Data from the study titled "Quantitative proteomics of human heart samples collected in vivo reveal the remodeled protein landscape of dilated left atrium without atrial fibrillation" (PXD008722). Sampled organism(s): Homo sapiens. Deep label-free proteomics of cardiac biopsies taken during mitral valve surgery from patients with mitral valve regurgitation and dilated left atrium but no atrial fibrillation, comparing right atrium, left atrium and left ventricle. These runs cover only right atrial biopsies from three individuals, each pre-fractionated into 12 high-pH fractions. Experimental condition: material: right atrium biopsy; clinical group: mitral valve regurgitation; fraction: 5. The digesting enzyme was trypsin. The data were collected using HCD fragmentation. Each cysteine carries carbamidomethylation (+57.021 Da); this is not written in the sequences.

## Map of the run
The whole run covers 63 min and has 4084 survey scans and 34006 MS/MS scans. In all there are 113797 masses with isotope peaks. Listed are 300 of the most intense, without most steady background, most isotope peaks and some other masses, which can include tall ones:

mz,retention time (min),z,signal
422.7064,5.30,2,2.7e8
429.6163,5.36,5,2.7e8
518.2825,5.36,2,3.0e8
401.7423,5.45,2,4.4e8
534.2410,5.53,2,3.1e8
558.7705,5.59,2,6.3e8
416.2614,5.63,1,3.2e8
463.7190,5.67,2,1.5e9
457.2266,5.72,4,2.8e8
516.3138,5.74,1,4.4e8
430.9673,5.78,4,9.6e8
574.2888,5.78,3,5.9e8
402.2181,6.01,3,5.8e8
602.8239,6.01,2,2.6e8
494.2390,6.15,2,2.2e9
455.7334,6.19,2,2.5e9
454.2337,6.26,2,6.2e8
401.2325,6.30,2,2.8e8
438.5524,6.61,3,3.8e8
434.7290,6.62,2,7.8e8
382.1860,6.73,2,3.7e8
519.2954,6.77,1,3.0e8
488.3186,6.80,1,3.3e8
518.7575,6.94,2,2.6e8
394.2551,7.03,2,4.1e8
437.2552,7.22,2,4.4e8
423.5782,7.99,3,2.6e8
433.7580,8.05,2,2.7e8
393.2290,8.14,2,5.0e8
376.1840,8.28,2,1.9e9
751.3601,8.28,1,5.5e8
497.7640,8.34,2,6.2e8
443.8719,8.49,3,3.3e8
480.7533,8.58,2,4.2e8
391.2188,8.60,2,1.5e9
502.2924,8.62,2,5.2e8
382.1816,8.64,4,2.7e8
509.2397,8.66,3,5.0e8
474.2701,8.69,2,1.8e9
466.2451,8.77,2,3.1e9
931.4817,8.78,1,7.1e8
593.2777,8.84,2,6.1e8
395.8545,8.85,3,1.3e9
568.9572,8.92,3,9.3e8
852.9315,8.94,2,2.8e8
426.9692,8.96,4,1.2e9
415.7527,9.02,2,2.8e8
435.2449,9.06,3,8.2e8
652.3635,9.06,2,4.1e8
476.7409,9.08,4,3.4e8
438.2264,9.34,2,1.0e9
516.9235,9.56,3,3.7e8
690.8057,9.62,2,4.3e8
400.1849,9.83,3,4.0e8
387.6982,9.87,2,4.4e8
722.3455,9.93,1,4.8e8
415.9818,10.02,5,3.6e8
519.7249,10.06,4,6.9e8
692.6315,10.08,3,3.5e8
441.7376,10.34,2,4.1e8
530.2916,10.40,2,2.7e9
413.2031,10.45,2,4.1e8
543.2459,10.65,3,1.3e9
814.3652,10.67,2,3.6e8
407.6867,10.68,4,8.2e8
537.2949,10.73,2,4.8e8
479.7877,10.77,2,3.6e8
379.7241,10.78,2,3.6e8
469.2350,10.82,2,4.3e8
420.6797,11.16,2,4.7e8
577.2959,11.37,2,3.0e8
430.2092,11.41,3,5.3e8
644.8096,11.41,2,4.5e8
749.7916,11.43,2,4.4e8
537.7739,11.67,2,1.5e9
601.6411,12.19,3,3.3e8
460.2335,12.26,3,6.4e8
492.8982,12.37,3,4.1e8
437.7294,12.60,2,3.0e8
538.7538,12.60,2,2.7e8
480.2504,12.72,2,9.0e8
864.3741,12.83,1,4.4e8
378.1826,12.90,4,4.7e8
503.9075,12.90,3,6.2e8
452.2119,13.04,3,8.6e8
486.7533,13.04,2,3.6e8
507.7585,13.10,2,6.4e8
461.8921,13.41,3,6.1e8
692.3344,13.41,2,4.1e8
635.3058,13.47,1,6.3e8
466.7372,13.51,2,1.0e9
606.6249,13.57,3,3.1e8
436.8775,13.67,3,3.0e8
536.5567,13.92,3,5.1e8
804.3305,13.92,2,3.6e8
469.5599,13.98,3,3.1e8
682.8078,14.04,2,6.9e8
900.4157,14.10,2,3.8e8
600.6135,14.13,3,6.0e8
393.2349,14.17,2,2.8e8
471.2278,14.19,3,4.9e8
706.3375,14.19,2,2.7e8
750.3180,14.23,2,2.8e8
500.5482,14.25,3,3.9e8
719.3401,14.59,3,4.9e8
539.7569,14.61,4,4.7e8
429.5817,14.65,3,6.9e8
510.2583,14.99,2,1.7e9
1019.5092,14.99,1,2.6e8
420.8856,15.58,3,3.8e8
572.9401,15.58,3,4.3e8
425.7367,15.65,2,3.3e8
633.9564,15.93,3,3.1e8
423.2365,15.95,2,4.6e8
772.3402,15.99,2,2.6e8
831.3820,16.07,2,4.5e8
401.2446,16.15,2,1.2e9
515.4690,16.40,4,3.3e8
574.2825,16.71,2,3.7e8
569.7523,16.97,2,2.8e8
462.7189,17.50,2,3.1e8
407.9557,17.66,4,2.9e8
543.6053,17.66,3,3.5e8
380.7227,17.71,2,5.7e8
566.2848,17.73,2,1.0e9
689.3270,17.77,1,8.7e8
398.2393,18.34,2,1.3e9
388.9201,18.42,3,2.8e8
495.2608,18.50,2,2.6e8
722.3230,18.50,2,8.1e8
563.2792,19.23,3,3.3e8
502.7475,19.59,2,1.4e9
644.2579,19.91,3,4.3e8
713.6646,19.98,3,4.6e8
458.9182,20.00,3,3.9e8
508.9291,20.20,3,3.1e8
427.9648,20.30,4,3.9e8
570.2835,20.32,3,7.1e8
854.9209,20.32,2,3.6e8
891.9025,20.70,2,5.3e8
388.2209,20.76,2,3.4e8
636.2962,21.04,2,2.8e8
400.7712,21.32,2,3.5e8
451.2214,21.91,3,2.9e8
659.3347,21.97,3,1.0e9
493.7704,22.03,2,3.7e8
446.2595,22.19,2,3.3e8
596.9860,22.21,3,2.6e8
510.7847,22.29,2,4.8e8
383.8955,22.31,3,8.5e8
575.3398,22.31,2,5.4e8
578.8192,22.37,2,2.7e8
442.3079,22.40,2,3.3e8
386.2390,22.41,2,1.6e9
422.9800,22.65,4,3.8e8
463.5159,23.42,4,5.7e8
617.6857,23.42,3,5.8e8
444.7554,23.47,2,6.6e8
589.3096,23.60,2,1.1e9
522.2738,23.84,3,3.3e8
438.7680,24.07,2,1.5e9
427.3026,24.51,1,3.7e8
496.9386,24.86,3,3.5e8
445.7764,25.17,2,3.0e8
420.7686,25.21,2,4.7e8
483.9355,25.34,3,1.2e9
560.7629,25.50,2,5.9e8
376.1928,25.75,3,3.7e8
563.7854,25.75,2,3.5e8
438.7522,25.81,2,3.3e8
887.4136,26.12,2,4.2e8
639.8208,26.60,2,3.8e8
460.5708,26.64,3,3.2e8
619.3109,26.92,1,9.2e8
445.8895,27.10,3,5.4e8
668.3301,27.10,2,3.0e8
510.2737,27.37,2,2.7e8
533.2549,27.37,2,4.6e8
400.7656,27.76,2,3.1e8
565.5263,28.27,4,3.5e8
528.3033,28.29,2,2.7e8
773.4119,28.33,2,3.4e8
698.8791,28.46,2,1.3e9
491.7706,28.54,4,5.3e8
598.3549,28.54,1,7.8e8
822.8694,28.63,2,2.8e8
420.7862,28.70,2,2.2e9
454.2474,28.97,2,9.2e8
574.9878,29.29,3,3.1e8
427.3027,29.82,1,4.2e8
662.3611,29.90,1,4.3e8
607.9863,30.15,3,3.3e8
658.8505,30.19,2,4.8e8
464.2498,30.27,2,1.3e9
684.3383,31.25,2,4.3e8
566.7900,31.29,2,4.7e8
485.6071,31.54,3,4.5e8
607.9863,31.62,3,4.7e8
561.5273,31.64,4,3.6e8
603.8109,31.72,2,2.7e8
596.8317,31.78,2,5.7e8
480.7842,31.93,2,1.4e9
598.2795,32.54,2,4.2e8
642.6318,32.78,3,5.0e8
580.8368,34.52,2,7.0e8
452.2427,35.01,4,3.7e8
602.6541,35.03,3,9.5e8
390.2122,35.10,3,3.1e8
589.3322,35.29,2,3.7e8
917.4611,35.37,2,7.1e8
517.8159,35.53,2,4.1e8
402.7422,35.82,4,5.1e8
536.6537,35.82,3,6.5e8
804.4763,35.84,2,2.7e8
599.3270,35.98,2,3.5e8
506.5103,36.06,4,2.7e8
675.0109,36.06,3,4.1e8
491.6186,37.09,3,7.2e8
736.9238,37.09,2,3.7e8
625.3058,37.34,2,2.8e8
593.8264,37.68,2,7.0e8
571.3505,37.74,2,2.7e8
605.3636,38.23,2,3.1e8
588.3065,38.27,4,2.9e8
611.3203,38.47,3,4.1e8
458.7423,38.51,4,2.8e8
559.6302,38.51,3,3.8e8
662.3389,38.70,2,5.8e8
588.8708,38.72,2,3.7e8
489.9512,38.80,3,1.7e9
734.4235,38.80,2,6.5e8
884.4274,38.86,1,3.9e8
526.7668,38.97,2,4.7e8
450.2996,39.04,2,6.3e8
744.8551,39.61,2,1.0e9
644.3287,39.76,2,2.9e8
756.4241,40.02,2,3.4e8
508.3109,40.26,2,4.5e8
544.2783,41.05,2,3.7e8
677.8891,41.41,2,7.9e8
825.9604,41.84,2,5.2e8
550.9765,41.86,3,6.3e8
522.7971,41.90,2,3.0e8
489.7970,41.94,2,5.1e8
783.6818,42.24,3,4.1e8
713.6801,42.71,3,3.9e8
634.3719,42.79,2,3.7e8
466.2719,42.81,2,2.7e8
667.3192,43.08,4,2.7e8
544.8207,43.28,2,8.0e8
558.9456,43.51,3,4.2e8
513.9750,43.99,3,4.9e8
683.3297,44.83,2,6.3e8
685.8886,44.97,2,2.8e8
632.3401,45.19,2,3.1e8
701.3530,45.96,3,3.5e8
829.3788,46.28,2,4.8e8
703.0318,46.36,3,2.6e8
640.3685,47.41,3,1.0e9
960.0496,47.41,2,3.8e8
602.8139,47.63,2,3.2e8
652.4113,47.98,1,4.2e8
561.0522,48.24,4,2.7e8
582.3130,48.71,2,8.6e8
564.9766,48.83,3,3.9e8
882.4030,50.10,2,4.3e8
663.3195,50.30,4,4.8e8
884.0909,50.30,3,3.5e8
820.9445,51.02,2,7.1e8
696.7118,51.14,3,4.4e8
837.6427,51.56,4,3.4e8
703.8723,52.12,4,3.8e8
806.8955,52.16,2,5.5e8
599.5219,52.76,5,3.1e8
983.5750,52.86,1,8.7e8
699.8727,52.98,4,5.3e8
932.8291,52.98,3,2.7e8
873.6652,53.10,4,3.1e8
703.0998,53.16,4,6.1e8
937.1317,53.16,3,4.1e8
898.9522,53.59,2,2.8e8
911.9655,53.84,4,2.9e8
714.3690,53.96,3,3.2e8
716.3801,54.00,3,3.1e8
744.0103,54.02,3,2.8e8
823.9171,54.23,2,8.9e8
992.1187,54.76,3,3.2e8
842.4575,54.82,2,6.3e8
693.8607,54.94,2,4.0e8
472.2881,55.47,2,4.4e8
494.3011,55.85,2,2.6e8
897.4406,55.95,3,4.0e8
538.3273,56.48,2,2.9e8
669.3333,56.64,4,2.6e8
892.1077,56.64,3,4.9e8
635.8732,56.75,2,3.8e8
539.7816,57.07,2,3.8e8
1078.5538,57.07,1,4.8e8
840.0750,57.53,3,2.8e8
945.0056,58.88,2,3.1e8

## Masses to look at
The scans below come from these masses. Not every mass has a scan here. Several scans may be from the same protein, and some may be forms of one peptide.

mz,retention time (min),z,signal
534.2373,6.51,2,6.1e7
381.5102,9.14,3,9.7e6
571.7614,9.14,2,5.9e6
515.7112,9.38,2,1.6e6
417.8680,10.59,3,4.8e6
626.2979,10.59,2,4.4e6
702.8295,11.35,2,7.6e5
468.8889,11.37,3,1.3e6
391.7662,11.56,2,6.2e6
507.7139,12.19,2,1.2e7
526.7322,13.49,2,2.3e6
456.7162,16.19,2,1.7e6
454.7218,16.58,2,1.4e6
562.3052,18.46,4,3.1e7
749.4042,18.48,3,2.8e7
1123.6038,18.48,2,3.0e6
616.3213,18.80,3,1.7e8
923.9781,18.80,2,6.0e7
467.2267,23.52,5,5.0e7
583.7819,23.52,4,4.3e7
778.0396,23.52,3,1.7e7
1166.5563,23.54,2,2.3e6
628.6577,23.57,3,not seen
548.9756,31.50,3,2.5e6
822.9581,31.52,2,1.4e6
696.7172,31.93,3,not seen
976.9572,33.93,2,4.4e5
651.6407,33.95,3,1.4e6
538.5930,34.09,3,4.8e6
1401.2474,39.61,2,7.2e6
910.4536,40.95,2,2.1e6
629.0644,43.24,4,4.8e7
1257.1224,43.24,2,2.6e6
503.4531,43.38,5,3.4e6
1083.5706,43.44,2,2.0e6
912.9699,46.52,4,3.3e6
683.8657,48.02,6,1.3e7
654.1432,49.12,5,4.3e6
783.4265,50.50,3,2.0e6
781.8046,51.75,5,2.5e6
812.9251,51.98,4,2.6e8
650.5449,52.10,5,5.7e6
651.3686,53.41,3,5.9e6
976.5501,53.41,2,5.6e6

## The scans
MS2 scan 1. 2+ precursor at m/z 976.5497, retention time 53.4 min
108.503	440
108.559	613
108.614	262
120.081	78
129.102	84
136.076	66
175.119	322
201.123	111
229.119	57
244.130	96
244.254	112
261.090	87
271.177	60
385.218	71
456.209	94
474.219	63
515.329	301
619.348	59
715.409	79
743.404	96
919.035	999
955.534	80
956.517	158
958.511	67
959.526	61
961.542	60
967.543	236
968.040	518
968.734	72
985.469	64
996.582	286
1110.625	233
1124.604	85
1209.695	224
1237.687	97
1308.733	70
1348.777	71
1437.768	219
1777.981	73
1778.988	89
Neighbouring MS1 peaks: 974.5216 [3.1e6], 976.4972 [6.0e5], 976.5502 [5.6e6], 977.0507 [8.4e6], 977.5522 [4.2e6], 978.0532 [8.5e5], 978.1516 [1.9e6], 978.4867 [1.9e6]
Likeliest peptide: DISSALRVNPALAELNLR
Reliability: high
Protein: Ribonuclease inhibitor (RNH1, P13489)
Interpreted peaks:
175.119: y1
201.123: a2
229.119: b2
271.177: y2-NH3
385.218: y3-NH3
456.209: b5-H2O
474.219: b5
515.329: y4
619.348: b12^2+
715.409: y6
743.404: b7
919.035: y17^2+
956.517: b9
967.543: p-H2O^2+
968.040: p-NH3^2+
996.582: y9
1110.625: y10
1124.604: b11
1209.695: y11
1237.687: b12
1308.733: b13
1348.777: y12-NH3
1437.768: b14
1777.981: b17
1778.988: b17 M+1

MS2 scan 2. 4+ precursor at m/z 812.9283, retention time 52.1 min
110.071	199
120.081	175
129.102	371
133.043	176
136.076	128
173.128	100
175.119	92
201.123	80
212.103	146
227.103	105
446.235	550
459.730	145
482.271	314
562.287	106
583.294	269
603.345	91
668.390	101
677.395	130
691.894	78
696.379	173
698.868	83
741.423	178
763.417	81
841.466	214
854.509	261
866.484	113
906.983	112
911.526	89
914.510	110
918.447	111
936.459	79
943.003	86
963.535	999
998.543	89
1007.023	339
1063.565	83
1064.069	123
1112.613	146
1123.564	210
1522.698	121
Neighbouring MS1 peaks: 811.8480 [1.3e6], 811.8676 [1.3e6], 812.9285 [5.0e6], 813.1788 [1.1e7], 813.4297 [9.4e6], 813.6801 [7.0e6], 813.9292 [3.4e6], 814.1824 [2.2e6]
Likeliest peptide: ASLRELALGSNKLGDVGMAELCPGLLHPSSR
Reliability: high
Protein: Ribonuclease inhibitor (RNH1, P13489)
Interpreted peaks:
110.071: H immonium
133.043: C(cam) immonium
173.128: internal SL-CO
175.119: y1
201.123: internal SL
446.235: y4
482.271: y9^2+
562.287: y10^2+
583.294: y5
668.390: b13-H2O^2+
677.395: b13^2+
696.379: y6
741.423: b7
763.417: b15^2+
841.466: b17^2+
854.509: b8
866.484: y8
906.983: b18^2+
911.526: b9
963.535: y9
1007.023: b20^2+
1063.565: b21^2+
1064.069: b21^2+ M+1
1112.613: b11
1123.564: y10

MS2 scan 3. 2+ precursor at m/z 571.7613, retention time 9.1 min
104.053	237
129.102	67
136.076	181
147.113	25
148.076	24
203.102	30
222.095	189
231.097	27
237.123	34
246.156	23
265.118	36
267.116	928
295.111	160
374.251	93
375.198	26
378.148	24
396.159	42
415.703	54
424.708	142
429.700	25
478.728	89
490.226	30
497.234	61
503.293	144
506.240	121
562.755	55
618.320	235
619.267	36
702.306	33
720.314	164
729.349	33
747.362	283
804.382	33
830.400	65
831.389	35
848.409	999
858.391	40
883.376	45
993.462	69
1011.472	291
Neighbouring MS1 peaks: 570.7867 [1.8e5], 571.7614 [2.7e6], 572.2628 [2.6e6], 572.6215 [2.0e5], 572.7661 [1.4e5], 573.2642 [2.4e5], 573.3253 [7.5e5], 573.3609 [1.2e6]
Likeliest peptide: MYTEDEARK
Reliability: high
Protein: Acylphosphatase-2 (ACYP2, P14621)
Interpreted peaks:
104.053: M immonium
129.102: y1-H2O
136.076: Y immonium
147.113: y1
203.102: internal TE-CO
231.097: internal TE
237.123: internal YT-CO
265.118: internal YT
267.116: a2
295.111: b2
374.251: y3
378.148: b3-H2O
396.159: b3
415.703: y7-H2O^2+
424.708: y7^2+
497.234: y8-H2O^2+
503.293: y4
506.240: y8^2+
562.755: p-H2O^2+
618.320: y5
729.349: y6-H2O
747.362: y6
830.400: y7-H2O
831.389: y7-NH3
848.409: y7
993.462: y8-H2O
1011.472: y8

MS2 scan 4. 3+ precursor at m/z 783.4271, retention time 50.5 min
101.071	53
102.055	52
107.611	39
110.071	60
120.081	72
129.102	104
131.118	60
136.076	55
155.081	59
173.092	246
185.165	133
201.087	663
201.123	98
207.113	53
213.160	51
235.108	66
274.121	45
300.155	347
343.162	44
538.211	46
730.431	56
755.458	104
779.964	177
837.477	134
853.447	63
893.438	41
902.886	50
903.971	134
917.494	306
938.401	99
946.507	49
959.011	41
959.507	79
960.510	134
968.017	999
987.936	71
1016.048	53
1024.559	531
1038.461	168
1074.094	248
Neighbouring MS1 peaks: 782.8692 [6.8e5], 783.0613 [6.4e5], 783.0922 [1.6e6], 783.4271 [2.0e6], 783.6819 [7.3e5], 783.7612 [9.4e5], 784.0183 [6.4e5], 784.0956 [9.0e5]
Likeliest peptide: AEVITCDVLLVCIGRRPFTK as its M+1 isotope
Reliability: fairly high
Protein: Dihydrolipoyl dehydrogenase, mitochondrial (DLD, P09622)
Interpreted peaks:
102.055: E immonium
120.081: F immonium
129.102: y1-H2O
173.092: a2
185.165: internal VI-CO
201.087: b2
213.160: internal VI
274.121: internal CI
300.155: b3
730.431: y12^2+
779.964: y13^2+
837.477: y14^2+
917.494: y15^2+
959.011: y16-H2O^2+
959.507: y16-NH3^2+
968.017: y16^2+
1016.048: y17-NH3^2+
1024.559: y17^2+
1074.094: y18^2+

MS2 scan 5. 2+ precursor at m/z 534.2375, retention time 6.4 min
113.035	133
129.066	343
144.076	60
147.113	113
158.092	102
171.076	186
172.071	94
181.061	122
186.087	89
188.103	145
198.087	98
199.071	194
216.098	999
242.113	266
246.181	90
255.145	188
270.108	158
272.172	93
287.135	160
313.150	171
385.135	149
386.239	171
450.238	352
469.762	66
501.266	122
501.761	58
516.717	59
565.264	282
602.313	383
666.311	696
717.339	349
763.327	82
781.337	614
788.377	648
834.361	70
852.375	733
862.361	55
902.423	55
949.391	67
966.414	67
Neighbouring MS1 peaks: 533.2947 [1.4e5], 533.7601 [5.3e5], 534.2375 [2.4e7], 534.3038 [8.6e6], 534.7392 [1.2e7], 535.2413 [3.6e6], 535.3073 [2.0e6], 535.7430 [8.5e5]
Likeliest peptide: TNADTDGM[Oxidation]VK
Reliability: high
Protein: Dihydrolipoyl dehydrogenase, mitochondrial (DLD, P09622)
Interpreted peaks:
147.113: y1
158.092: internal NA-CO
186.087: internal NA
188.103: a2
198.087: b2-H2O
199.071: b2-NH3
216.098: b2
246.181: y2
270.108: b3-NH3
287.135: b3
385.135: b4-NH3
386.239: y4-CH4SO
450.238: y4
501.266: y5-CH4SO
565.264: y5
602.313: y6-CH4SO
666.311: y6
717.339: y7-CH4SO
763.327: y7-H2O
781.337: y7
788.377: y8-CH4SO
834.361: y8-H2O
852.375: y8
902.423: y9-CH4SO
949.391: y9-NH3
966.414: y9

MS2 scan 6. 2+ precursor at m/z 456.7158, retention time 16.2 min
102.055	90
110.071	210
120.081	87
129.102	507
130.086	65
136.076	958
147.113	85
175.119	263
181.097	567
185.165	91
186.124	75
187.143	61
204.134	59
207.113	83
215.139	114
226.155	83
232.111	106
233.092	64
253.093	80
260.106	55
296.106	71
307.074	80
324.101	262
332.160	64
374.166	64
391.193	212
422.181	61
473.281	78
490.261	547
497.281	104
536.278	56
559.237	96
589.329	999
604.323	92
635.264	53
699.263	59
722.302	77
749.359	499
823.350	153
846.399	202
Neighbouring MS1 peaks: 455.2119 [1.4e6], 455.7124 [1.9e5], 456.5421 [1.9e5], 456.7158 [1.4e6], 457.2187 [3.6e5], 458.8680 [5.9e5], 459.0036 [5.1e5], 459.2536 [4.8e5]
Likeliest peptide: YCVVSER
Reliability: high
Protein: Netrin-1 (NTN1, O95631)
Interpreted peaks:
102.055: E immonium
136.076: Y immonium
175.119: y1
232.111: internal CV-CO
260.106: internal CV
296.106: a2
324.101: b2
374.166: y3-NH3
391.193: y3
490.261: y4
589.329: y5
749.359: y6

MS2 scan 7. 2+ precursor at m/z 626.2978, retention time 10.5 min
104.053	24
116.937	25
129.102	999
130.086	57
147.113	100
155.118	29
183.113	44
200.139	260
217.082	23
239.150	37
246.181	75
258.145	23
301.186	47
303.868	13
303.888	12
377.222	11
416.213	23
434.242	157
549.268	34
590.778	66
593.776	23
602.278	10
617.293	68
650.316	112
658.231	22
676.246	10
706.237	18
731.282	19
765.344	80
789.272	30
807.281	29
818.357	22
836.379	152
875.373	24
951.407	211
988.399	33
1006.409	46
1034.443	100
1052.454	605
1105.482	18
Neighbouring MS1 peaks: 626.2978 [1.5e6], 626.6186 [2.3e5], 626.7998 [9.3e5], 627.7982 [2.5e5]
Likeliest peptide: AKTN[Deamidated]ADTDGMVK
Reliability: high
Protein: Dihydrolipoyl dehydrogenase, mitochondrial (DLD, P09622)
Interpreted peaks:
104.053: M immonium
129.102: y1-H2O
130.086: y1-NH3
147.113: y1
183.113: b2-NH3
200.139: b2
217.082: internal TN[Deamidated]
246.181: y2
301.186: b3
377.222: y3
416.213: b4
434.242: y4
549.268: y5
590.778: y11^2+
602.278: b6
617.293: p-H2O^2+
650.316: y6
765.344: y7
818.357: b8
836.379: y8
875.373: b9
951.407: y9
988.399: b10-H2O
1006.409: b10
1034.443: y10-H2O
1052.454: y10
1105.482: b11

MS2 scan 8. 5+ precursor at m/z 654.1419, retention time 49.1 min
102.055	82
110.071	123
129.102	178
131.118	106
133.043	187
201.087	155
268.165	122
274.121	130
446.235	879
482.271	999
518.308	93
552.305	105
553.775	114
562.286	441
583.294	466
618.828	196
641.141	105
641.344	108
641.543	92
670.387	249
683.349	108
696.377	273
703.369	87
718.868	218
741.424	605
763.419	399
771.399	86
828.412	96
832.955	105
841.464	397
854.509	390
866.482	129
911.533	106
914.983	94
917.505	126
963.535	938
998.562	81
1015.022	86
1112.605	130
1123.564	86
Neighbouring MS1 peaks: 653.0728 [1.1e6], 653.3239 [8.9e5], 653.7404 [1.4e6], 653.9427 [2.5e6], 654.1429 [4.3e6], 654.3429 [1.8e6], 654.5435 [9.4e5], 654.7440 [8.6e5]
Likeliest peptide: ASLRELALGSNKLGDVGM[Oxidation]AELCPGLLHPSSR as its M+2 isotope
Reliability: high
Protein: Ribonuclease inhibitor (RNH1, P13489)
Interpreted peaks:
102.055: E immonium
110.071: H immonium
133.043: C(cam) immonium
201.087: internal AE
268.165: internal PGL
274.121: internal LC
446.235: y4
482.271: y9^2+
518.308: internal PGLLH
553.775: y10-NH3^2+
562.286: y10^2+
583.294: y5
618.828: y11^2+
670.387: b6
683.349: y12^2+
696.377: y6
718.868: y13^2+
741.424: b7
763.419: b15^2+
832.955: b17-NH3^2+
841.464: b17^2+
854.509: b8
866.482: y8
911.533: b9
914.983: b18^2+
963.535: y9
998.562: b10
1015.022: b20^2+
1112.605: b11
1123.564: y10

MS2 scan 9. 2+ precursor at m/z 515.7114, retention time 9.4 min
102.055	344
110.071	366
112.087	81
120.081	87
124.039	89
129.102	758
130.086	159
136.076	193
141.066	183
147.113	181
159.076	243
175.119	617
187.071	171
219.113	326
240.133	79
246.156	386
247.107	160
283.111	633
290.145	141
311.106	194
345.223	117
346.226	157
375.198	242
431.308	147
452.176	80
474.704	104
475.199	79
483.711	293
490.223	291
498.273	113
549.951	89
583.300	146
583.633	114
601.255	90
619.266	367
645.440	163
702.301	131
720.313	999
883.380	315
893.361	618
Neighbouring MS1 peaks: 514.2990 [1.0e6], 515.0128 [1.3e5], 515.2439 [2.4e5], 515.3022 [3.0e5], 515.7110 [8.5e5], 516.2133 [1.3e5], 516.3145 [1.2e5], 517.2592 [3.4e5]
Likeliest peptide: M[Oxidation]YTEDEAR
Reliability: high
Protein: Acylphosphatase-2 (ACYP2, P14621)
Interpreted peaks:
102.055: E immonium
112.087: R-NH3 immonium
136.076: Y immonium
175.119: y1
246.156: y2
247.107: b2-CH4SO
283.111: a2
311.106: b2
375.198: y3
483.711: p-CH4SO^2+
490.223: y4
601.255: y5-H2O
619.266: y5
702.301: y6-H2O
720.313: y6
883.380: y7

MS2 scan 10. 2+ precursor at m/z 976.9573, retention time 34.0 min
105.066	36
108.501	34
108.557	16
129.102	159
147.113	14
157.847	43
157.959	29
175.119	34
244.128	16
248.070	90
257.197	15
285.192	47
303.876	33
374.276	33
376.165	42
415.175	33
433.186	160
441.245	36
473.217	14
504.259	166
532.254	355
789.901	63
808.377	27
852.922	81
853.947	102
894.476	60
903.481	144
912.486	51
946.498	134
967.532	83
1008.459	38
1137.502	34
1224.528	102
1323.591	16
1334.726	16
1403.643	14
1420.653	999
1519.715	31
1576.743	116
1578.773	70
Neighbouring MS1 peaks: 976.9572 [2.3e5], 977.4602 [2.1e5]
Likeliest peptide: SCKGVPVSEAECTAMGLR as its M+1 isotope
Reliability: high
Protein: Mitochondrial amidoxime reducing component 2 (MTARC2, Q969Z3) (or a close relative)
Interpreted peaks:
175.119: y1
248.070: b2
285.192: internal KGV
376.165: b3
415.175: b4-H2O
433.186: b4
504.259: a5
532.254: b5
808.377: y7
852.922: y16^2+
1008.459: y9
1137.502: y10
1224.528: y11
1323.591: y12
1420.653: y13
1519.715: y14
1576.743: y15

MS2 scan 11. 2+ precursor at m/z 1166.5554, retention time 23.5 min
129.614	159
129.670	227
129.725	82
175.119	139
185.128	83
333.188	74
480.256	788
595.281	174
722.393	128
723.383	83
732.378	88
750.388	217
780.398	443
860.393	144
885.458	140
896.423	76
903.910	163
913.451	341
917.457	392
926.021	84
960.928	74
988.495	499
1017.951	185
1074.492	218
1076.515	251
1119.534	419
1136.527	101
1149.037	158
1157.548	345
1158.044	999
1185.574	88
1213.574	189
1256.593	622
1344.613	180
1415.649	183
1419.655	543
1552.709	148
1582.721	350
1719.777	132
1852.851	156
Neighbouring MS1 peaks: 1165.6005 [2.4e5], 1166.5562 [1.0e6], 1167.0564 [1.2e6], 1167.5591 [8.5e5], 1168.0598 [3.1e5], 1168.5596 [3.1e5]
Likeliest peptide: ALLNNSHYYHMAHGKDFASR
Reliability: high
Protein: Dihydrolipoyl dehydrogenase, mitochondrial (DLD, P09622)
Interpreted peaks:
175.119: y1
185.128: b2
333.188: y3
480.256: y4
595.281: y5
722.393: a7
723.383: y6
732.378: b7-H2O
750.388: b7
780.398: y7
860.393: y14^2+
885.458: a8
896.423: b8-NH3
903.910: y15^2+
913.451: b8
917.457: y8
960.928: y16^2+
988.495: y9
1017.951: y17^2+
1074.492: y18^2+
1076.515: b9
1119.534: y10
1157.548: p-H2O^2+
1158.044: p-NH3^2+
1185.574: a10
1213.574: b10
1256.593: y11
1344.613: b11
1415.649: b12
1419.655: y12
1552.709: b13
1582.721: y13
1719.777: y14
1852.851: b16

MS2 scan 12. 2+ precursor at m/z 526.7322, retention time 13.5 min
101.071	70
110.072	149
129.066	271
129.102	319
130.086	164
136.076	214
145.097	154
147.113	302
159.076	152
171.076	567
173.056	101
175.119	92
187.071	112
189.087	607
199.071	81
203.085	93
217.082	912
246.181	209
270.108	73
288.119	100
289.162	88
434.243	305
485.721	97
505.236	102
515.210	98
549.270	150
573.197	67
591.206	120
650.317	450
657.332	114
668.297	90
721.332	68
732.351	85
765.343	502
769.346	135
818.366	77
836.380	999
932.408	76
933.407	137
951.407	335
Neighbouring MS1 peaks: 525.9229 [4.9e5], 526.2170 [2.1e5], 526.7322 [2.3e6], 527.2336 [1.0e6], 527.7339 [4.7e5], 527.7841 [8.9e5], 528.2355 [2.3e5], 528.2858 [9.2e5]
Against scan 7, the neutral mass is about 199.13 Da lighter. The peaks in common include that scan's y1, y2, y4, y5, y6, y7, y8 and y9. Shifted by that mass: that scan's b4 to 217.082 (b2 here).
Likeliest peptide: TN[Deamidated]ADTDGMVK
Reliability: high
Protein: Dihydrolipoyl dehydrogenase, mitochondrial (DLD, P09622)
Interpreted peaks:
129.102: y1-H2O
130.086: y1-NH3
147.113: y1
159.076: internal N[Deamidated]A-CO
173.056: internal DG
187.071: internal N[Deamidated]A
189.087: a2
199.071: b2-H2O
217.082: b2
246.181: y2
270.108: b3-H2O
288.119: b3
434.243: y4
549.270: y5
650.317: y6
765.343: y7
818.366: y8-H2O
836.380: y8
951.407: y9

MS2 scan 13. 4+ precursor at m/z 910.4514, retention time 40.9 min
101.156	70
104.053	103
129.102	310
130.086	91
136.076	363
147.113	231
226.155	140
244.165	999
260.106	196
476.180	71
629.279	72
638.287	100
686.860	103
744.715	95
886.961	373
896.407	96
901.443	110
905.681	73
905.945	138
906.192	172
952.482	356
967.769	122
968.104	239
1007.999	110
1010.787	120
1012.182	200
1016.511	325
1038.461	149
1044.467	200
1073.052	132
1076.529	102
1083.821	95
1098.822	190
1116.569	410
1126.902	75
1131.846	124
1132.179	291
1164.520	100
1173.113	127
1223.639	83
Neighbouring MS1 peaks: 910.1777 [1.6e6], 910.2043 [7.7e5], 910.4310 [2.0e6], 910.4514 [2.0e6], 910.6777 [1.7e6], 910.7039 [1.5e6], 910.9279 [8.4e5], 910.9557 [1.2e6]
Likeliest peptide: MQTDKPFDQTTISLQMGTNKGASQAGMLAPGTRR as its M+1 isotope
Reliability: medium
Alternative assignments: MQTDKPFDQ[Deamidated]TTISLQMGTNKGASQAGMLAPGTRR [very low]
Protein: Calponin-3 (CNN3, Q15417)
Interpreted peaks, taking the likeliest candidate:
104.053: M immonium
226.155: internal KP
260.106: b2
476.180: b4
638.287: b11-H2O^2+
686.860: y14^2+
744.715: y22^3+
886.961: y18^2+
905.945: p-NH3^4+
906.192: p-NH3^4+ M+1
952.482: y19^2+
1007.999: y20-NH3^2+
1012.182: y29^3+
1016.511: y20^2+
1073.052: y21^2+
1116.569: y22^2+
1126.902: y32^3+
1173.113: y23^2+
1223.639: y24^2+

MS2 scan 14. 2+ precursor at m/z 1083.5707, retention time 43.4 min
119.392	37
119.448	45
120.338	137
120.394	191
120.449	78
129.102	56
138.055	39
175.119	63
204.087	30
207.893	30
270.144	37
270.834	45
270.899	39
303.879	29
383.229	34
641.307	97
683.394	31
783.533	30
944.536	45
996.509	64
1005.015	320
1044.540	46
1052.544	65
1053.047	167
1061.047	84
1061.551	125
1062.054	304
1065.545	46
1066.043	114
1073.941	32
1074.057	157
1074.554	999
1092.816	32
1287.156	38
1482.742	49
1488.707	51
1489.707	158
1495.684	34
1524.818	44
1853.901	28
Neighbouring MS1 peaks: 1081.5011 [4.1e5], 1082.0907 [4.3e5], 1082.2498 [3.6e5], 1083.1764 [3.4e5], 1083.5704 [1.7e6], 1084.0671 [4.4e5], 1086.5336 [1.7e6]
Likeliest peptide: RRAVAENQPFLIEAMTYR as its M+1 isotope
Reliability: medium
Protein: 2-oxoisovalerate dehydrogenase subunit alpha, mitochondrial (BCKDHA, P12694), if the peptide is right
Interpreted peaks:
175.119: y1
641.307: y5
683.394: b6
996.509: y8
1005.015: y17^2+
1074.057: p-H2O^2+
1074.554: p-NH3^2+
1482.742: y12
1524.818: b13

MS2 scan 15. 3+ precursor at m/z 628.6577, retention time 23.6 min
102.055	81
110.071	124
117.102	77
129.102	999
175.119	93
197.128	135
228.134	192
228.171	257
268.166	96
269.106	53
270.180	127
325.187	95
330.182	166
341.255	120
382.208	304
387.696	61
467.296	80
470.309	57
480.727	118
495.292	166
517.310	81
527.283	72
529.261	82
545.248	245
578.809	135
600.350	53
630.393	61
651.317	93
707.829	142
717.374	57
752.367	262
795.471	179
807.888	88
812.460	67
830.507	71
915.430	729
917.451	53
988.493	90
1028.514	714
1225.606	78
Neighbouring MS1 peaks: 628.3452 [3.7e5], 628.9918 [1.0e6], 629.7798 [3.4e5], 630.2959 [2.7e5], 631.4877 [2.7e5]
Likeliest peptide: LRSIPLDEGEDEAQRR
Reliability: fairly high
Protein: Cytoplasmic dynein 1 heavy chain 1 (DYNC1H1, Q14204)
Interpreted peaks:
102.055: E immonium
175.119: y1
330.182: y5^2+
387.696: y6^2+
470.309: b4
480.727: y8^2+
545.248: y9^2+
707.829: y12^2+
795.471: b7
807.888: y14^2+
1225.606: b11
Likely co-fragmented peptide: VKIYTFNQSR/2 at m/z 628.34, with b2 228.171, b3 341.255, y5 651.317, y6 752.367, y7 915.430, y8 1028.514

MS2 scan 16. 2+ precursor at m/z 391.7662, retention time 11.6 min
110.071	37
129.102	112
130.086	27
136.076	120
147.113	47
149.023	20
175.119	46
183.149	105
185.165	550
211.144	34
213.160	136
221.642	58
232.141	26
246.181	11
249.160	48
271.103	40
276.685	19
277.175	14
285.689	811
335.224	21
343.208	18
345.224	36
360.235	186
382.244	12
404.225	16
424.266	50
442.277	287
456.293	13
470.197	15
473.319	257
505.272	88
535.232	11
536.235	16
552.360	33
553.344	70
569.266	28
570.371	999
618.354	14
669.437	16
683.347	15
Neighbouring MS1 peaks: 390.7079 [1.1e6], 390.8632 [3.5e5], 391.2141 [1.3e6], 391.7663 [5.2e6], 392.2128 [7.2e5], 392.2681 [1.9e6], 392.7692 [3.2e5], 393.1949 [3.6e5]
Likeliest peptide: IVPLGRK
Reliability: high
Protein: Leucine-rich repeat-containing protein 47 (LRRC47, Q8N1G4)
Interpreted peaks:
129.102: y1-H2O
130.086: y1-NH3
147.113: y1
183.149: internal PL-CO
185.165: a2
211.144: internal PL
213.160: b2
277.175: y5-NH3^2+
285.689: y5^2+
335.224: y6^2+
343.208: y3-NH3
360.235: y3
424.266: internal PLGR
456.293: y4-NH3
473.319: y4
553.344: y5-NH3
570.371: y5
669.437: y6

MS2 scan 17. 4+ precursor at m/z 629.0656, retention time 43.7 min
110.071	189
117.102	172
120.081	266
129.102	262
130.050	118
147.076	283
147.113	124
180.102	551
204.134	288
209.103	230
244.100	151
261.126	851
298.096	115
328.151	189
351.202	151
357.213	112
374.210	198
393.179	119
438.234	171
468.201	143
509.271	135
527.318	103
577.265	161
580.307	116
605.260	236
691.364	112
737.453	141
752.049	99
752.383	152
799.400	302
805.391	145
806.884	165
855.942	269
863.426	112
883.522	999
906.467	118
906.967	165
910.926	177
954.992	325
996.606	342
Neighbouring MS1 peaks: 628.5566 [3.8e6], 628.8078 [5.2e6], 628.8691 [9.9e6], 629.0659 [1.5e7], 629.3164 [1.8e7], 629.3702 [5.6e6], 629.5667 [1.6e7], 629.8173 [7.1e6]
Likeliest peptide: VCHAHPTLSEAFREANLAASFGK
Reliability: high
Protein: Dihydrolipoyl dehydrogenase, mitochondrial (DLD, P09622)
Interpreted peaks:
110.071: H immonium
120.081: F immonium
129.102: y1-H2O
147.113: y1
204.134: y2
351.202: y3
393.179: b7-H2O^2+
438.234: y4
468.201: b4
509.271: y5
577.265: a5
580.307: y6
605.260: b5
691.364: y13^2+
752.049: y21^3+
752.383: y21^3+ M+1
799.400: y15^2+
805.391: y22^3+
855.942: y16^2+
906.467: y17^2+
906.967: y17^2+ M+1
910.926: b16^2+
954.992: y18^2+

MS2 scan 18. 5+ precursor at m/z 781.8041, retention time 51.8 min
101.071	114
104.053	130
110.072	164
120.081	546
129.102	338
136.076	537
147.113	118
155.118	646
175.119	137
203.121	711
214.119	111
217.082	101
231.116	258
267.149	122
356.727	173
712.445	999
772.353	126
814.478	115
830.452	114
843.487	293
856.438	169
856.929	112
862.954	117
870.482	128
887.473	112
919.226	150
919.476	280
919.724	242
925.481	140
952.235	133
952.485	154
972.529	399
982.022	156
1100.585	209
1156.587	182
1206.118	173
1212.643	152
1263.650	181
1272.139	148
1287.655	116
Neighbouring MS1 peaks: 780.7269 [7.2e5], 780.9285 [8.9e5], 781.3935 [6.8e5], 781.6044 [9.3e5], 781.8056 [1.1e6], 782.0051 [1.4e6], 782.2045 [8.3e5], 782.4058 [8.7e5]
Likeliest peptide: VMEAFEQAERKPKPNPNLLFSDVYQEMPAQLRK as its M+1 isotope
Reliability: medium
Protein: 2-oxoisovalerate dehydrogenase subunit alpha, mitochondrial (BCKDHA, P12694), if the peptide is right
Interpreted peaks:
101.071: Q immonium
104.053: M immonium
120.081: F immonium
129.102: y1-H2O
136.076: Y immonium
147.113: y1
203.121: a2
231.116: b2
356.727: y6^2+
712.445: y6
843.487: y7
972.529: y8
1100.585: y9
1263.650: y10

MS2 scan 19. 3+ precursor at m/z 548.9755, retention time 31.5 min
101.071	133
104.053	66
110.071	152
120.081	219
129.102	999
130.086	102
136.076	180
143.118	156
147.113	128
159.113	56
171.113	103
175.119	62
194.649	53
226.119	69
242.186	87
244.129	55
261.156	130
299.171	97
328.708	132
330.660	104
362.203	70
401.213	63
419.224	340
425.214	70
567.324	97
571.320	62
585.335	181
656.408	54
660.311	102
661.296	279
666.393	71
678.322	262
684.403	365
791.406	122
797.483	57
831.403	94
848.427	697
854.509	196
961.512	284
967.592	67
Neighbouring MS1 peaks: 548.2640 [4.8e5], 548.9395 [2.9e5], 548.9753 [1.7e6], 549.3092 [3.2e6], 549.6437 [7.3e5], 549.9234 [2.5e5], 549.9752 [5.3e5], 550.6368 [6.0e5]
Likeliest peptide: LKAGQSVIGLQMGTNK
Reliability: high
Protein: Calponin-3 (CNN3, Q15417)
Interpreted peaks:
101.071: Q immonium
104.053: M immonium
129.102: y1-H2O
130.086: y1-NH3
143.118: internal IG-CO
147.113: y1
171.113: internal IG
242.186: b2
244.129: y2-NH3
261.156: y2
299.171: internal GLQ
330.660: y6-H2O^2+
362.203: y3
401.213: y4-H2O
419.224: y4
567.324: b6-H2O
585.335: b6
656.408: a7
660.311: y6-H2O
661.296: y6-NH3
666.393: b7-H2O
678.322: y6
684.403: b7
791.406: y7
797.483: b8
831.403: y8-NH3
848.427: y8
854.509: b9
961.512: y9
967.592: b10

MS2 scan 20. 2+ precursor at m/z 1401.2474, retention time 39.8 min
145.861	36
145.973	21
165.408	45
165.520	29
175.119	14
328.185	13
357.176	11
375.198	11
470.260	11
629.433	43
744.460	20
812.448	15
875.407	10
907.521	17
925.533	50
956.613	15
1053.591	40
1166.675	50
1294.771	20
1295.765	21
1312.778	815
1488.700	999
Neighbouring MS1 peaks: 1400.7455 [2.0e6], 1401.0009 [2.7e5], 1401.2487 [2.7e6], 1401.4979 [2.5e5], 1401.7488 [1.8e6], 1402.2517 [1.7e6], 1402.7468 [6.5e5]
Likeliest peptide: unknown

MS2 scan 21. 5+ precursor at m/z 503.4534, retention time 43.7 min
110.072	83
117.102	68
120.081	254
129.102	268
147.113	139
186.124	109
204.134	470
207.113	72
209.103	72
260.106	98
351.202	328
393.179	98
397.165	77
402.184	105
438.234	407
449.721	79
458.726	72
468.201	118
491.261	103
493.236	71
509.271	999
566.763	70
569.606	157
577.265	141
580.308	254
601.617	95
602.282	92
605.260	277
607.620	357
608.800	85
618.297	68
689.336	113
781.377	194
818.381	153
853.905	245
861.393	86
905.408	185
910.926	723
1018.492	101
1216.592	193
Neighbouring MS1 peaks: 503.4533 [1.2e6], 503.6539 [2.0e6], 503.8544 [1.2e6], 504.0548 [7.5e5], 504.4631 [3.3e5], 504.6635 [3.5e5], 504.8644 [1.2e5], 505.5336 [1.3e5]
The same neutral mass as scan 17, at another charge and at about the same time. Recurring here: scan 17's b5, b16^2+, y1, y2, y3, y4, y5 and y6.
Likeliest peptide: VCHAHPTLSEAFREANLAASFGK
Reliability: high
Protein: Dihydrolipoyl dehydrogenase, mitochondrial (DLD, P09622)
Interpreted peaks:
110.072: H immonium
120.081: F immonium
129.102: y1-H2O
147.113: y1
186.124: y2-H2O
204.134: y2
209.103: internal HA
260.106: b2
351.202: y3
393.179: b7-H2O^2+
397.165: b3
402.184: b7^2+
438.234: y4
449.721: b8-H2O^2+
458.726: b8^2+
468.201: b4
491.261: y5-H2O
493.236: b9-H2O^2+
509.271: y5
566.763: b10^2+
569.606: b15^3+
577.265: a5
580.308: y6
602.282: b11^2+
605.260: b5
607.620: b16^3+
818.381: b14^2+
853.905: b15^2+
910.926: b16^2+

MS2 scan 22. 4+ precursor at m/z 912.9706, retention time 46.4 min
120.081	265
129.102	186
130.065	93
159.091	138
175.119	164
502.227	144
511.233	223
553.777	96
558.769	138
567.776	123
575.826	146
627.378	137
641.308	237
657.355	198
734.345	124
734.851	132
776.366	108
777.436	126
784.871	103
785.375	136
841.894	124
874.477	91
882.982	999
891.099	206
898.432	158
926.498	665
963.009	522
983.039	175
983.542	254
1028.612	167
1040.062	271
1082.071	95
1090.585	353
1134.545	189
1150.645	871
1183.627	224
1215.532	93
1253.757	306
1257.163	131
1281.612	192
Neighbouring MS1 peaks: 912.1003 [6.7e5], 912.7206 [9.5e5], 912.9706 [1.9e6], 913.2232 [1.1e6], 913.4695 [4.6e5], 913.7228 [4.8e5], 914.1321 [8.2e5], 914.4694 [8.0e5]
Likeliest peptide: FNGGGHINHSIFWTNLSPNGGGEPKGELLEAIKR as its M+2 isotope
Reliability: fairly high
Protein: Superoxide dismutase [Mn], mitochondrial (SOD2, P04179)
Interpreted peaks:
120.081: F immonium
159.091: W immonium
175.119: y1
502.227: b10-H2O^2+
511.233: b10^2+
558.769: b11-H2O^2+
567.776: b11^2+
627.378: y11^2+
641.308: b12^2+
734.345: b13^2+
734.851: b13^2+ M+1
776.366: b14-NH3^2+
777.436: y15^2+
784.871: b14^2+
785.375: b14^2+ M+1
841.894: b15^2+
874.477: y17-NH3^2+
882.982: y17^2+
898.432: b16^2+
926.498: y18^2+
983.039: y19^2+
983.542: y19^2+ M+1
1028.612: y9
1040.062: y20^2+
1082.071: y21-NH3^2+
1090.585: y21^2+
1134.545: b11
1183.627: y22^2+
1253.757: y11
1257.163: y23^2+
1281.612: b12

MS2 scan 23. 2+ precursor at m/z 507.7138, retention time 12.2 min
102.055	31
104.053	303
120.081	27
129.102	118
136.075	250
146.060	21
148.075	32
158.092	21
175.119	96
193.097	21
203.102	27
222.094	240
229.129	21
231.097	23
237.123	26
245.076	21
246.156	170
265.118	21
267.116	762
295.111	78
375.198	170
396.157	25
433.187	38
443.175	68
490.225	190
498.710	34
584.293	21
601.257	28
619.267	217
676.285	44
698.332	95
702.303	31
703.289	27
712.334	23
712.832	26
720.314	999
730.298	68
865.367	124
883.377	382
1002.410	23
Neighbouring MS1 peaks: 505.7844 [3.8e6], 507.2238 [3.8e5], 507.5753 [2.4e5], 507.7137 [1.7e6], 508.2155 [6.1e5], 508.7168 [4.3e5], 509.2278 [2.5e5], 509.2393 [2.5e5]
Compared with scan 9, the neutral mass is about 16.00 Da lighter. Recurring here: that scan's y1, y2, y3, y4, y5, y6 and y7. Shifted by that mass: scan 9's b2 to 295.111.
Likeliest peptide: MYTEDEAR
Reliability: high
Protein: Acylphosphatase-2 (ACYP2, P14621)
Interpreted peaks:
102.055: E immonium
104.053: M immonium
136.075: Y immonium
158.092: y1-NH3
175.119: y1
203.102: internal TE-CO
229.129: y2-NH3
231.097: internal TE
237.123: internal YT-CO
245.076: internal ED
246.156: y2
265.118: internal YT
267.116: a2
295.111: b2
375.198: y3
396.157: b3
433.187: y7-H2O^2+
490.225: y4
498.710: p-H2O^2+
601.257: y5-H2O
619.267: y5
702.303: y6-H2O
703.289: y6-NH3
720.314: y6
865.367: y7-H2O
883.377: y7

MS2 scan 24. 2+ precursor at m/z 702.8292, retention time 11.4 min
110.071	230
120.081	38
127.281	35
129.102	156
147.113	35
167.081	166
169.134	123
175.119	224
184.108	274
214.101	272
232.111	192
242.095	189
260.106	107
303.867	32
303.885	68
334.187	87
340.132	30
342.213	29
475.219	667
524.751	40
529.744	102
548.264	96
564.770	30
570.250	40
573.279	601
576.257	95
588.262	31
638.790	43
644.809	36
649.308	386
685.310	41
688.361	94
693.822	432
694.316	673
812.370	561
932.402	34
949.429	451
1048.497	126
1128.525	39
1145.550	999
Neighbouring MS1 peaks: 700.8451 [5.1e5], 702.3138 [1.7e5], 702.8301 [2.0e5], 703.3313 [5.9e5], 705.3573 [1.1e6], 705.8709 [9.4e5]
Likeliest peptide: QMPVHYGCKER
Reliability: high
Protein: 2-oxoisovalerate dehydrogenase subunit alpha, mitochondrial (BCKDHA, P12694)
Interpreted peaks:
110.071: H immonium
175.119: y1
232.111: a2
242.095: b2-H2O
260.106: b2
334.187: internal PVH
340.132: b3-NH3
475.219: y7^2+
524.751: y8^2+
564.770: y9-NH3^2+
573.279: y9^2+
576.257: b5-NH3
649.308: y5
693.822: p-H2O^2+
694.316: p-NH3^2+
812.370: y6
932.402: y7-NH3
949.429: y7
1048.497: y8
1128.525: y9-NH3
1145.550: y9

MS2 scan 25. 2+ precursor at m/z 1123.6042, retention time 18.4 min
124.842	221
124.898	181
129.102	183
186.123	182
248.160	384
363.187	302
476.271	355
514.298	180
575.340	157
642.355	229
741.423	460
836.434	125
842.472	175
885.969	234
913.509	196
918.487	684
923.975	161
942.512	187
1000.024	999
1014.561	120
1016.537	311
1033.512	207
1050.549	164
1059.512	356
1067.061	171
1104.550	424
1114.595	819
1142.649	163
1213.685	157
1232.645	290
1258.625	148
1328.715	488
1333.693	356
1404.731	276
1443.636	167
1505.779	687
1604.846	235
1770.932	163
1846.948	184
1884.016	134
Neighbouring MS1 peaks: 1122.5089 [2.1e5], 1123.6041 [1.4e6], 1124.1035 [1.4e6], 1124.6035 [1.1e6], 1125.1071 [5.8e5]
Likeliest peptide: ITGKNQVTATKADGGTQVIDTK
Reliability: high
Protein: Dihydrolipoyl dehydrogenase, mitochondrial (DLD, P09622)
Interpreted peaks:
129.102: y1-H2O
186.123: internal GK
248.160: y2
363.187: y3
476.271: y4
514.298: b5
575.340: y5
642.355: b6
741.423: b7
836.434: b17^2+
842.472: b8
885.969: b18^2+
913.509: b9
918.487: y9
923.975: y18^2+
942.512: b19^2+
1000.024: b20^2+
1014.561: b10
1016.537: y20^2+
1033.512: y10
1050.549: b21^2+
1067.061: y21^2+
1104.550: y11
1114.595: p-H2O^2+
1142.649: b11
1213.685: b12
1232.645: y12
1328.715: b13
1333.693: y13
1404.731: y14
1505.779: y15
1604.846: y16
1770.932: b18
1846.948: y18
1884.016: b19

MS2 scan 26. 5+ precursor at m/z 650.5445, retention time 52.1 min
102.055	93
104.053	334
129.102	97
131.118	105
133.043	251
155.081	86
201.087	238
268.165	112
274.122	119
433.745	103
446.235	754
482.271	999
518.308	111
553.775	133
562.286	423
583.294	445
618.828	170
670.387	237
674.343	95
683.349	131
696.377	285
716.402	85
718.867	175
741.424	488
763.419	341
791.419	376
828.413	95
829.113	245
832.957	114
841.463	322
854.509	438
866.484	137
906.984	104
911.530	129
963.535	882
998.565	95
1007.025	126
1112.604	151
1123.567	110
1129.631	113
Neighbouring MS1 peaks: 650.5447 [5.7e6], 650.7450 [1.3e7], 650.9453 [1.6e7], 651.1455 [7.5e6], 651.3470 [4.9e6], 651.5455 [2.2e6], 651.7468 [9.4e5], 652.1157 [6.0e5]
Same neutral mass as scan 2, in a different charge state and at about the same time. Recurring here: scan 2's y4, y5, y6, y8, y9, y9^2+, y10 and y10^2+.
Likeliest peptide: ASLRELALGSNKLGDVGMAELCPGLLHPSSR
Reliability: high
Protein: Ribonuclease inhibitor (RNH1, P13489)
Interpreted peaks:
102.055: E immonium
104.053: M immonium
133.043: C(cam) immonium
155.081: internal PG
201.087: internal AE
268.165: internal PGL
274.122: internal LC
433.745: y8^2+
446.235: y4
482.271: y9^2+
518.308: internal PGLLH
553.775: y10-NH3^2+
562.286: y10^2+
583.294: y5
618.828: y11^2+
670.387: b6
674.343: y12-H2O^2+
683.349: y12^2+
696.377: y6
718.867: y13^2+
741.424: b7
763.419: b15^2+
832.957: b17-NH3^2+
841.463: b17^2+
854.509: b8
866.484: y8
906.984: b18^2+
911.530: b9
963.535: y9
998.565: b10
1007.025: b20^2+
1112.604: b11
1123.567: y10

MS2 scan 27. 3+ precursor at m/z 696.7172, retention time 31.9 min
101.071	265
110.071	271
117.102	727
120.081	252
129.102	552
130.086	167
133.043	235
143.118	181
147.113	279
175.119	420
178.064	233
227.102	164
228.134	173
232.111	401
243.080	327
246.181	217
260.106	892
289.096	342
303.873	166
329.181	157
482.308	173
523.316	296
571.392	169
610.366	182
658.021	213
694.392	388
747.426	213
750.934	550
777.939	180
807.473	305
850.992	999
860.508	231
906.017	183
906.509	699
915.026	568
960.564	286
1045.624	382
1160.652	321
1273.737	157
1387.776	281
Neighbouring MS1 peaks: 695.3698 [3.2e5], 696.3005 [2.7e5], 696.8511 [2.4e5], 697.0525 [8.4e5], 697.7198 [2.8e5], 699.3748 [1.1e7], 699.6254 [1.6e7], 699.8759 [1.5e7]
Likeliest peptide: VCQSLINLDGKLHQHVVK
Reliability: high
Protein: Type 2 phosphatidylinositol 4,5-bisphosphate 4-phosphatase (PIP4P2, Q8N4L2)
Interpreted peaks:
101.071: Q immonium
110.071: H immonium
129.102: y1-H2O
130.086: y1-NH3
133.043: C(cam) immonium
147.113: y1
228.134: internal IN
232.111: a2
246.181: y2
260.106: b2
289.096: internal CQ
329.181: internal QSL
482.308: y4
523.316: y9^2+
610.366: y5
694.392: y12^2+
747.426: y6
750.934: y13^2+
807.473: y14^2+
850.992: y15^2+
860.508: y7
906.017: y16-H2O^2+
906.509: y16-NH3^2+
915.026: y16^2+
1045.624: y9
1160.652: y10
1273.737: y11
1387.776: y12

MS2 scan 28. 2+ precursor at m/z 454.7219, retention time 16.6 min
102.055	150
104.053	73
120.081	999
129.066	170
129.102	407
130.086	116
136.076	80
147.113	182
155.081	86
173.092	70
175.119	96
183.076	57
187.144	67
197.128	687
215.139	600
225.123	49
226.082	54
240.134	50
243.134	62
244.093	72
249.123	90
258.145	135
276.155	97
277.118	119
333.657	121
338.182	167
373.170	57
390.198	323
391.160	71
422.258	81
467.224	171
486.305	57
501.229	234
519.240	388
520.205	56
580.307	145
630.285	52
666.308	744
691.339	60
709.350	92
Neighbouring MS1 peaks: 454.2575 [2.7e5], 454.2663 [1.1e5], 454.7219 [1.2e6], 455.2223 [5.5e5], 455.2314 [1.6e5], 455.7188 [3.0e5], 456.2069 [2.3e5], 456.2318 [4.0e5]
Likeliest peptide: [Acetyl]-FSLEENK
Reliability: low
Alternative assignments: [Acetyl]-FSLENEK [very low]
Protein: Lysine-specific demethylase 4A (KDM4A, O75164), if the peptide is right
Interpreted peaks, taking the likeliest candidate:
102.055: E immonium
120.081: F immonium
129.102: y1-H2O
130.086: y1-NH3
147.113: y1
249.123: a2
277.118: b2
373.170: y3-NH3
390.198: b3
501.229: b4-H2O
519.240: b4
630.285: b5-H2O

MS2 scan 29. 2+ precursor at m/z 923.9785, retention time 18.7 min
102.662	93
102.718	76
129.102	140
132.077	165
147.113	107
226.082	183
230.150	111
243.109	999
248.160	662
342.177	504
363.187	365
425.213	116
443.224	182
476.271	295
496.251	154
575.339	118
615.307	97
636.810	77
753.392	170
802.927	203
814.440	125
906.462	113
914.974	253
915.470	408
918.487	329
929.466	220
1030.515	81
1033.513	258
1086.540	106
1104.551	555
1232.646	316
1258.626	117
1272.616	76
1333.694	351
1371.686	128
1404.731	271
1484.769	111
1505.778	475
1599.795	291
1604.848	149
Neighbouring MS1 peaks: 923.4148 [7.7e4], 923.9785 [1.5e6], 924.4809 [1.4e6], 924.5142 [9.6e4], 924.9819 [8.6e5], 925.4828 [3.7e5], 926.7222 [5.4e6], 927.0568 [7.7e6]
Against scan 25, this peptide measures about 399.25 Da lighter. The peaks in common include that scan's y9, y10, y11, y12, y13, y14, y15 and y16. Moved by the same mass: that scan's b6 to 243.109 (b2 here), b7 to 342.177 (b3 here), b8 to 443.224 (b4 here), b10 to 615.307 (b6 here), b12 to 814.440 (b8 here).
Likeliest peptide: NQVTATKADGGTQVIDTK
Reliability: high
Protein: Dihydrolipoyl dehydrogenase, mitochondrial (DLD, P09622)
Interpreted peaks:
129.102: y1-H2O
147.113: y1
226.082: b2-NH3
230.150: y2-H2O
243.109: b2
248.160: y2
342.177: b3
363.187: y3
425.213: b4-H2O
443.224: b4
476.271: y4
496.251: b5-H2O
575.339: y5
615.307: b6
636.810: b13^2+
753.392: y15^2+
802.927: y16^2+
814.440: b8
914.974: p-H2O^2+
915.470: p-NH3^2+
918.487: y9
929.466: b9
1033.513: y10
1086.540: y11-H2O
1104.551: y11
1232.646: y12
1272.616: b13
1333.694: y13
1371.686: b14
1404.731: y14
1484.769: b15
1505.778: y15
1599.795: b16
1604.848: y16

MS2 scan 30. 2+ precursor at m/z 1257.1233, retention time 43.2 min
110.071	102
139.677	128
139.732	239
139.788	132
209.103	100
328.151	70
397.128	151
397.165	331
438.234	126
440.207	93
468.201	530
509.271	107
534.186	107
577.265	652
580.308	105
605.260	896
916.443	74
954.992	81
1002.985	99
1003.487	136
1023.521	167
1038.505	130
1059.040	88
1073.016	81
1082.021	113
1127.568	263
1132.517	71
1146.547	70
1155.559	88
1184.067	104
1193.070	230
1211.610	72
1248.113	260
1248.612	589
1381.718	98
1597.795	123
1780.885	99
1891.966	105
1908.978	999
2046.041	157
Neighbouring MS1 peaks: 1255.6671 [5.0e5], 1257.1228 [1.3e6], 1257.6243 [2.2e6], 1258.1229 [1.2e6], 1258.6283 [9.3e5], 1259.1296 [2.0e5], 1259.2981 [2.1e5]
Same neutral mass as scan 17, at another charge. The peaks in common include that scan's b4, b5, y4, y5, y6 and y18^2+.
Likeliest peptide: VCHAHPTLSEAFREANLAASFGK
Reliability: high
Protein: Dihydrolipoyl dehydrogenase, mitochondrial (DLD, P09622)
Interpreted peaks:
110.071: H immonium
209.103: internal HA
397.165: b3
438.234: y4
440.207: a4
468.201: b4
509.271: y5
577.265: a5
580.308: y6
605.260: b5
916.443: b8
954.992: y18^2+
1002.985: b18^2+
1003.487: b18^2+ M+1
1023.521: y19^2+
1038.505: b19^2+
1059.040: y20^2+
1073.016: b20-H2O^2+
1082.021: b20^2+
1127.568: y21^2+
1132.517: b10
1146.547: b21-H2O^2+
1155.559: b21^2+
1184.067: b22^2+
1248.113: p-H2O^2+
1248.612: p-NH3^2+
1381.718: y13
1597.795: y15
1891.966: y18-NH3
1908.978: y18
2046.041: y19

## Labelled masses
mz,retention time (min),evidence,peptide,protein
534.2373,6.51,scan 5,TNADTDGM[Oxidation]VK,DLD
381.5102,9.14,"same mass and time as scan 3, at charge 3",MYTEDEARK,ACYP2
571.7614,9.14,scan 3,MYTEDEARK,ACYP2
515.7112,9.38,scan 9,M[Oxidation]YTEDEAR,ACYP2
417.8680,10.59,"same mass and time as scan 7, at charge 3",AKTN[Deamidated]ADTDGMVK,DLD
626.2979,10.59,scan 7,AKTN[Deamidated]ADTDGMVK,DLD
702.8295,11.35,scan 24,QMPVHYGCKER,BCKDHA
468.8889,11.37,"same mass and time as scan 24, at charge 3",QMPVHYGCKER,BCKDHA
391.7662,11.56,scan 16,IVPLGRK,LRRC47
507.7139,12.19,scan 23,MYTEDEAR,ACYP2
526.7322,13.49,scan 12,TN[Deamidated]ADTDGMVK,DLD
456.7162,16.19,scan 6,YCVVSER,NTN1
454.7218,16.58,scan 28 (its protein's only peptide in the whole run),[Acetyl]-FSLEENK (uncertain),"KDM4A, if the peptide is right (rests on one peptide)"
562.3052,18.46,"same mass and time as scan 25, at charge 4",ITGKNQVTATKADGGTQVIDTK,DLD
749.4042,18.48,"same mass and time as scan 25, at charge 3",ITGKNQVTATKADGGTQVIDTK,DLD
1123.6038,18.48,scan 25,ITGKNQVTATKADGGTQVIDTK,DLD
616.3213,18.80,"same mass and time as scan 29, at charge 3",NQVTATKADGGTQVIDTK,DLD
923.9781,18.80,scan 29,NQVTATKADGGTQVIDTK,DLD
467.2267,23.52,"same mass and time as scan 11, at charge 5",ALLNNSHYYHMAHGKDFASR,DLD
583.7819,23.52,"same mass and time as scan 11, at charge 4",ALLNNSHYYHMAHGKDFASR,DLD
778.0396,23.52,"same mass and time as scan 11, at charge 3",ALLNNSHYYHMAHGKDFASR,DLD
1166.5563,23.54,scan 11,ALLNNSHYYHMAHGKDFASR,DLD
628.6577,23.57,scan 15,LRSIPLDEGEDEAQRR,DYNC1H1
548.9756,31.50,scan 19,LKAGQSVIGLQMGTNK,CNN3
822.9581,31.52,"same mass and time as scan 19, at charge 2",LKAGQSVIGLQMGTNK,CNN3
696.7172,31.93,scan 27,VCQSLINLDGKLHQHVVK,PIP4P2
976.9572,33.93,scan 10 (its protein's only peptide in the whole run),SCKGVPVSEAECTAMGLR as its M+1 isotope,MTARC2 (or a close relative) (rests on one peptide)
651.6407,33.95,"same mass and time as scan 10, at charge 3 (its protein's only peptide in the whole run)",SCKGVPVSEAECTAMGLR as its M+1 isotope,MTARC2 (or a close relative) (rests on one peptide)
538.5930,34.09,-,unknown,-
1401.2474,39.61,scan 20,unknown,-
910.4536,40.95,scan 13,MQTDKPFDQTTISLQMGTNKGASQAGMLAPGTRR as its M+1 isotope (uncertain),CNN3
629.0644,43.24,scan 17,VCHAHPTLSEAFREANLAASFGK,DLD
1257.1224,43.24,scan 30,VCHAHPTLSEAFREANLAASFGK,DLD
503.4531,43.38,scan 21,VCHAHPTLSEAFREANLAASFGK,DLD
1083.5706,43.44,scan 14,RRAVAENQPFLIEAMTYR as its M+1 isotope (uncertain),"BCKDHA, if the peptide is right"
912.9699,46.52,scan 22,FNGGGHINHSIFWTNLSPNGGGEPKGELLEAIKR as its M+2 isotope,SOD2
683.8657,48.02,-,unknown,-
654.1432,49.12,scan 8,ASLRELALGSNKLGDVGM[Oxidation]AELCPGLLHPSSR as its M+2 isotope,RNH1
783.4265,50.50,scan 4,AEVITCDVLLVCIGRRPFTK as its M+1 isotope,DLD
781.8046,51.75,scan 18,VMEAFEQAERKPKPNPNLLFSDVYQEMPAQLRK as its M+1 isotope (uncertain),"BCKDHA, if the peptide is right"
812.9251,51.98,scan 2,ASLRELALGSNKLGDVGMAELCPGLLHPSSR,RNH1
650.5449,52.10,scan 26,ASLRELALGSNKLGDVGMAELCPGLLHPSSR,RNH1
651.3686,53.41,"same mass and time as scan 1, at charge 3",DISSALRVNPALAELNLR,RNH1
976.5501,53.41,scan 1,DISSALRVNPALAELNLR,RNH1

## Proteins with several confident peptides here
- Scans 1, 2, 8 and 26: 2 peptides of Ribonuclease inhibitor (RNH1, P13489). These scans cover residues 47-64 and 227-257 of its 461 residues.
- Scans 3, 9 and 23: 2 peptides of Acylphosphatase-2 (ACYP2, P14621). These scans cover residues 25-33 of its 99 residues.
- Scans 4, 5, 7, 11, 12, 17, 21, 25, 29 and 30: 7 peptides of Dihydrolipoyl dehydrogenase, mitochondrial (DLD, P09622). These scans cover residues 90-109, 156-177, 301-320, 429-440 and 483-505 of its 509 residues.
- Scans 13 and 19: 2 peptides of Calponin-3 (CNN3, Q15417). These scans cover residues 157-172 and 193-226 of its 329 residues.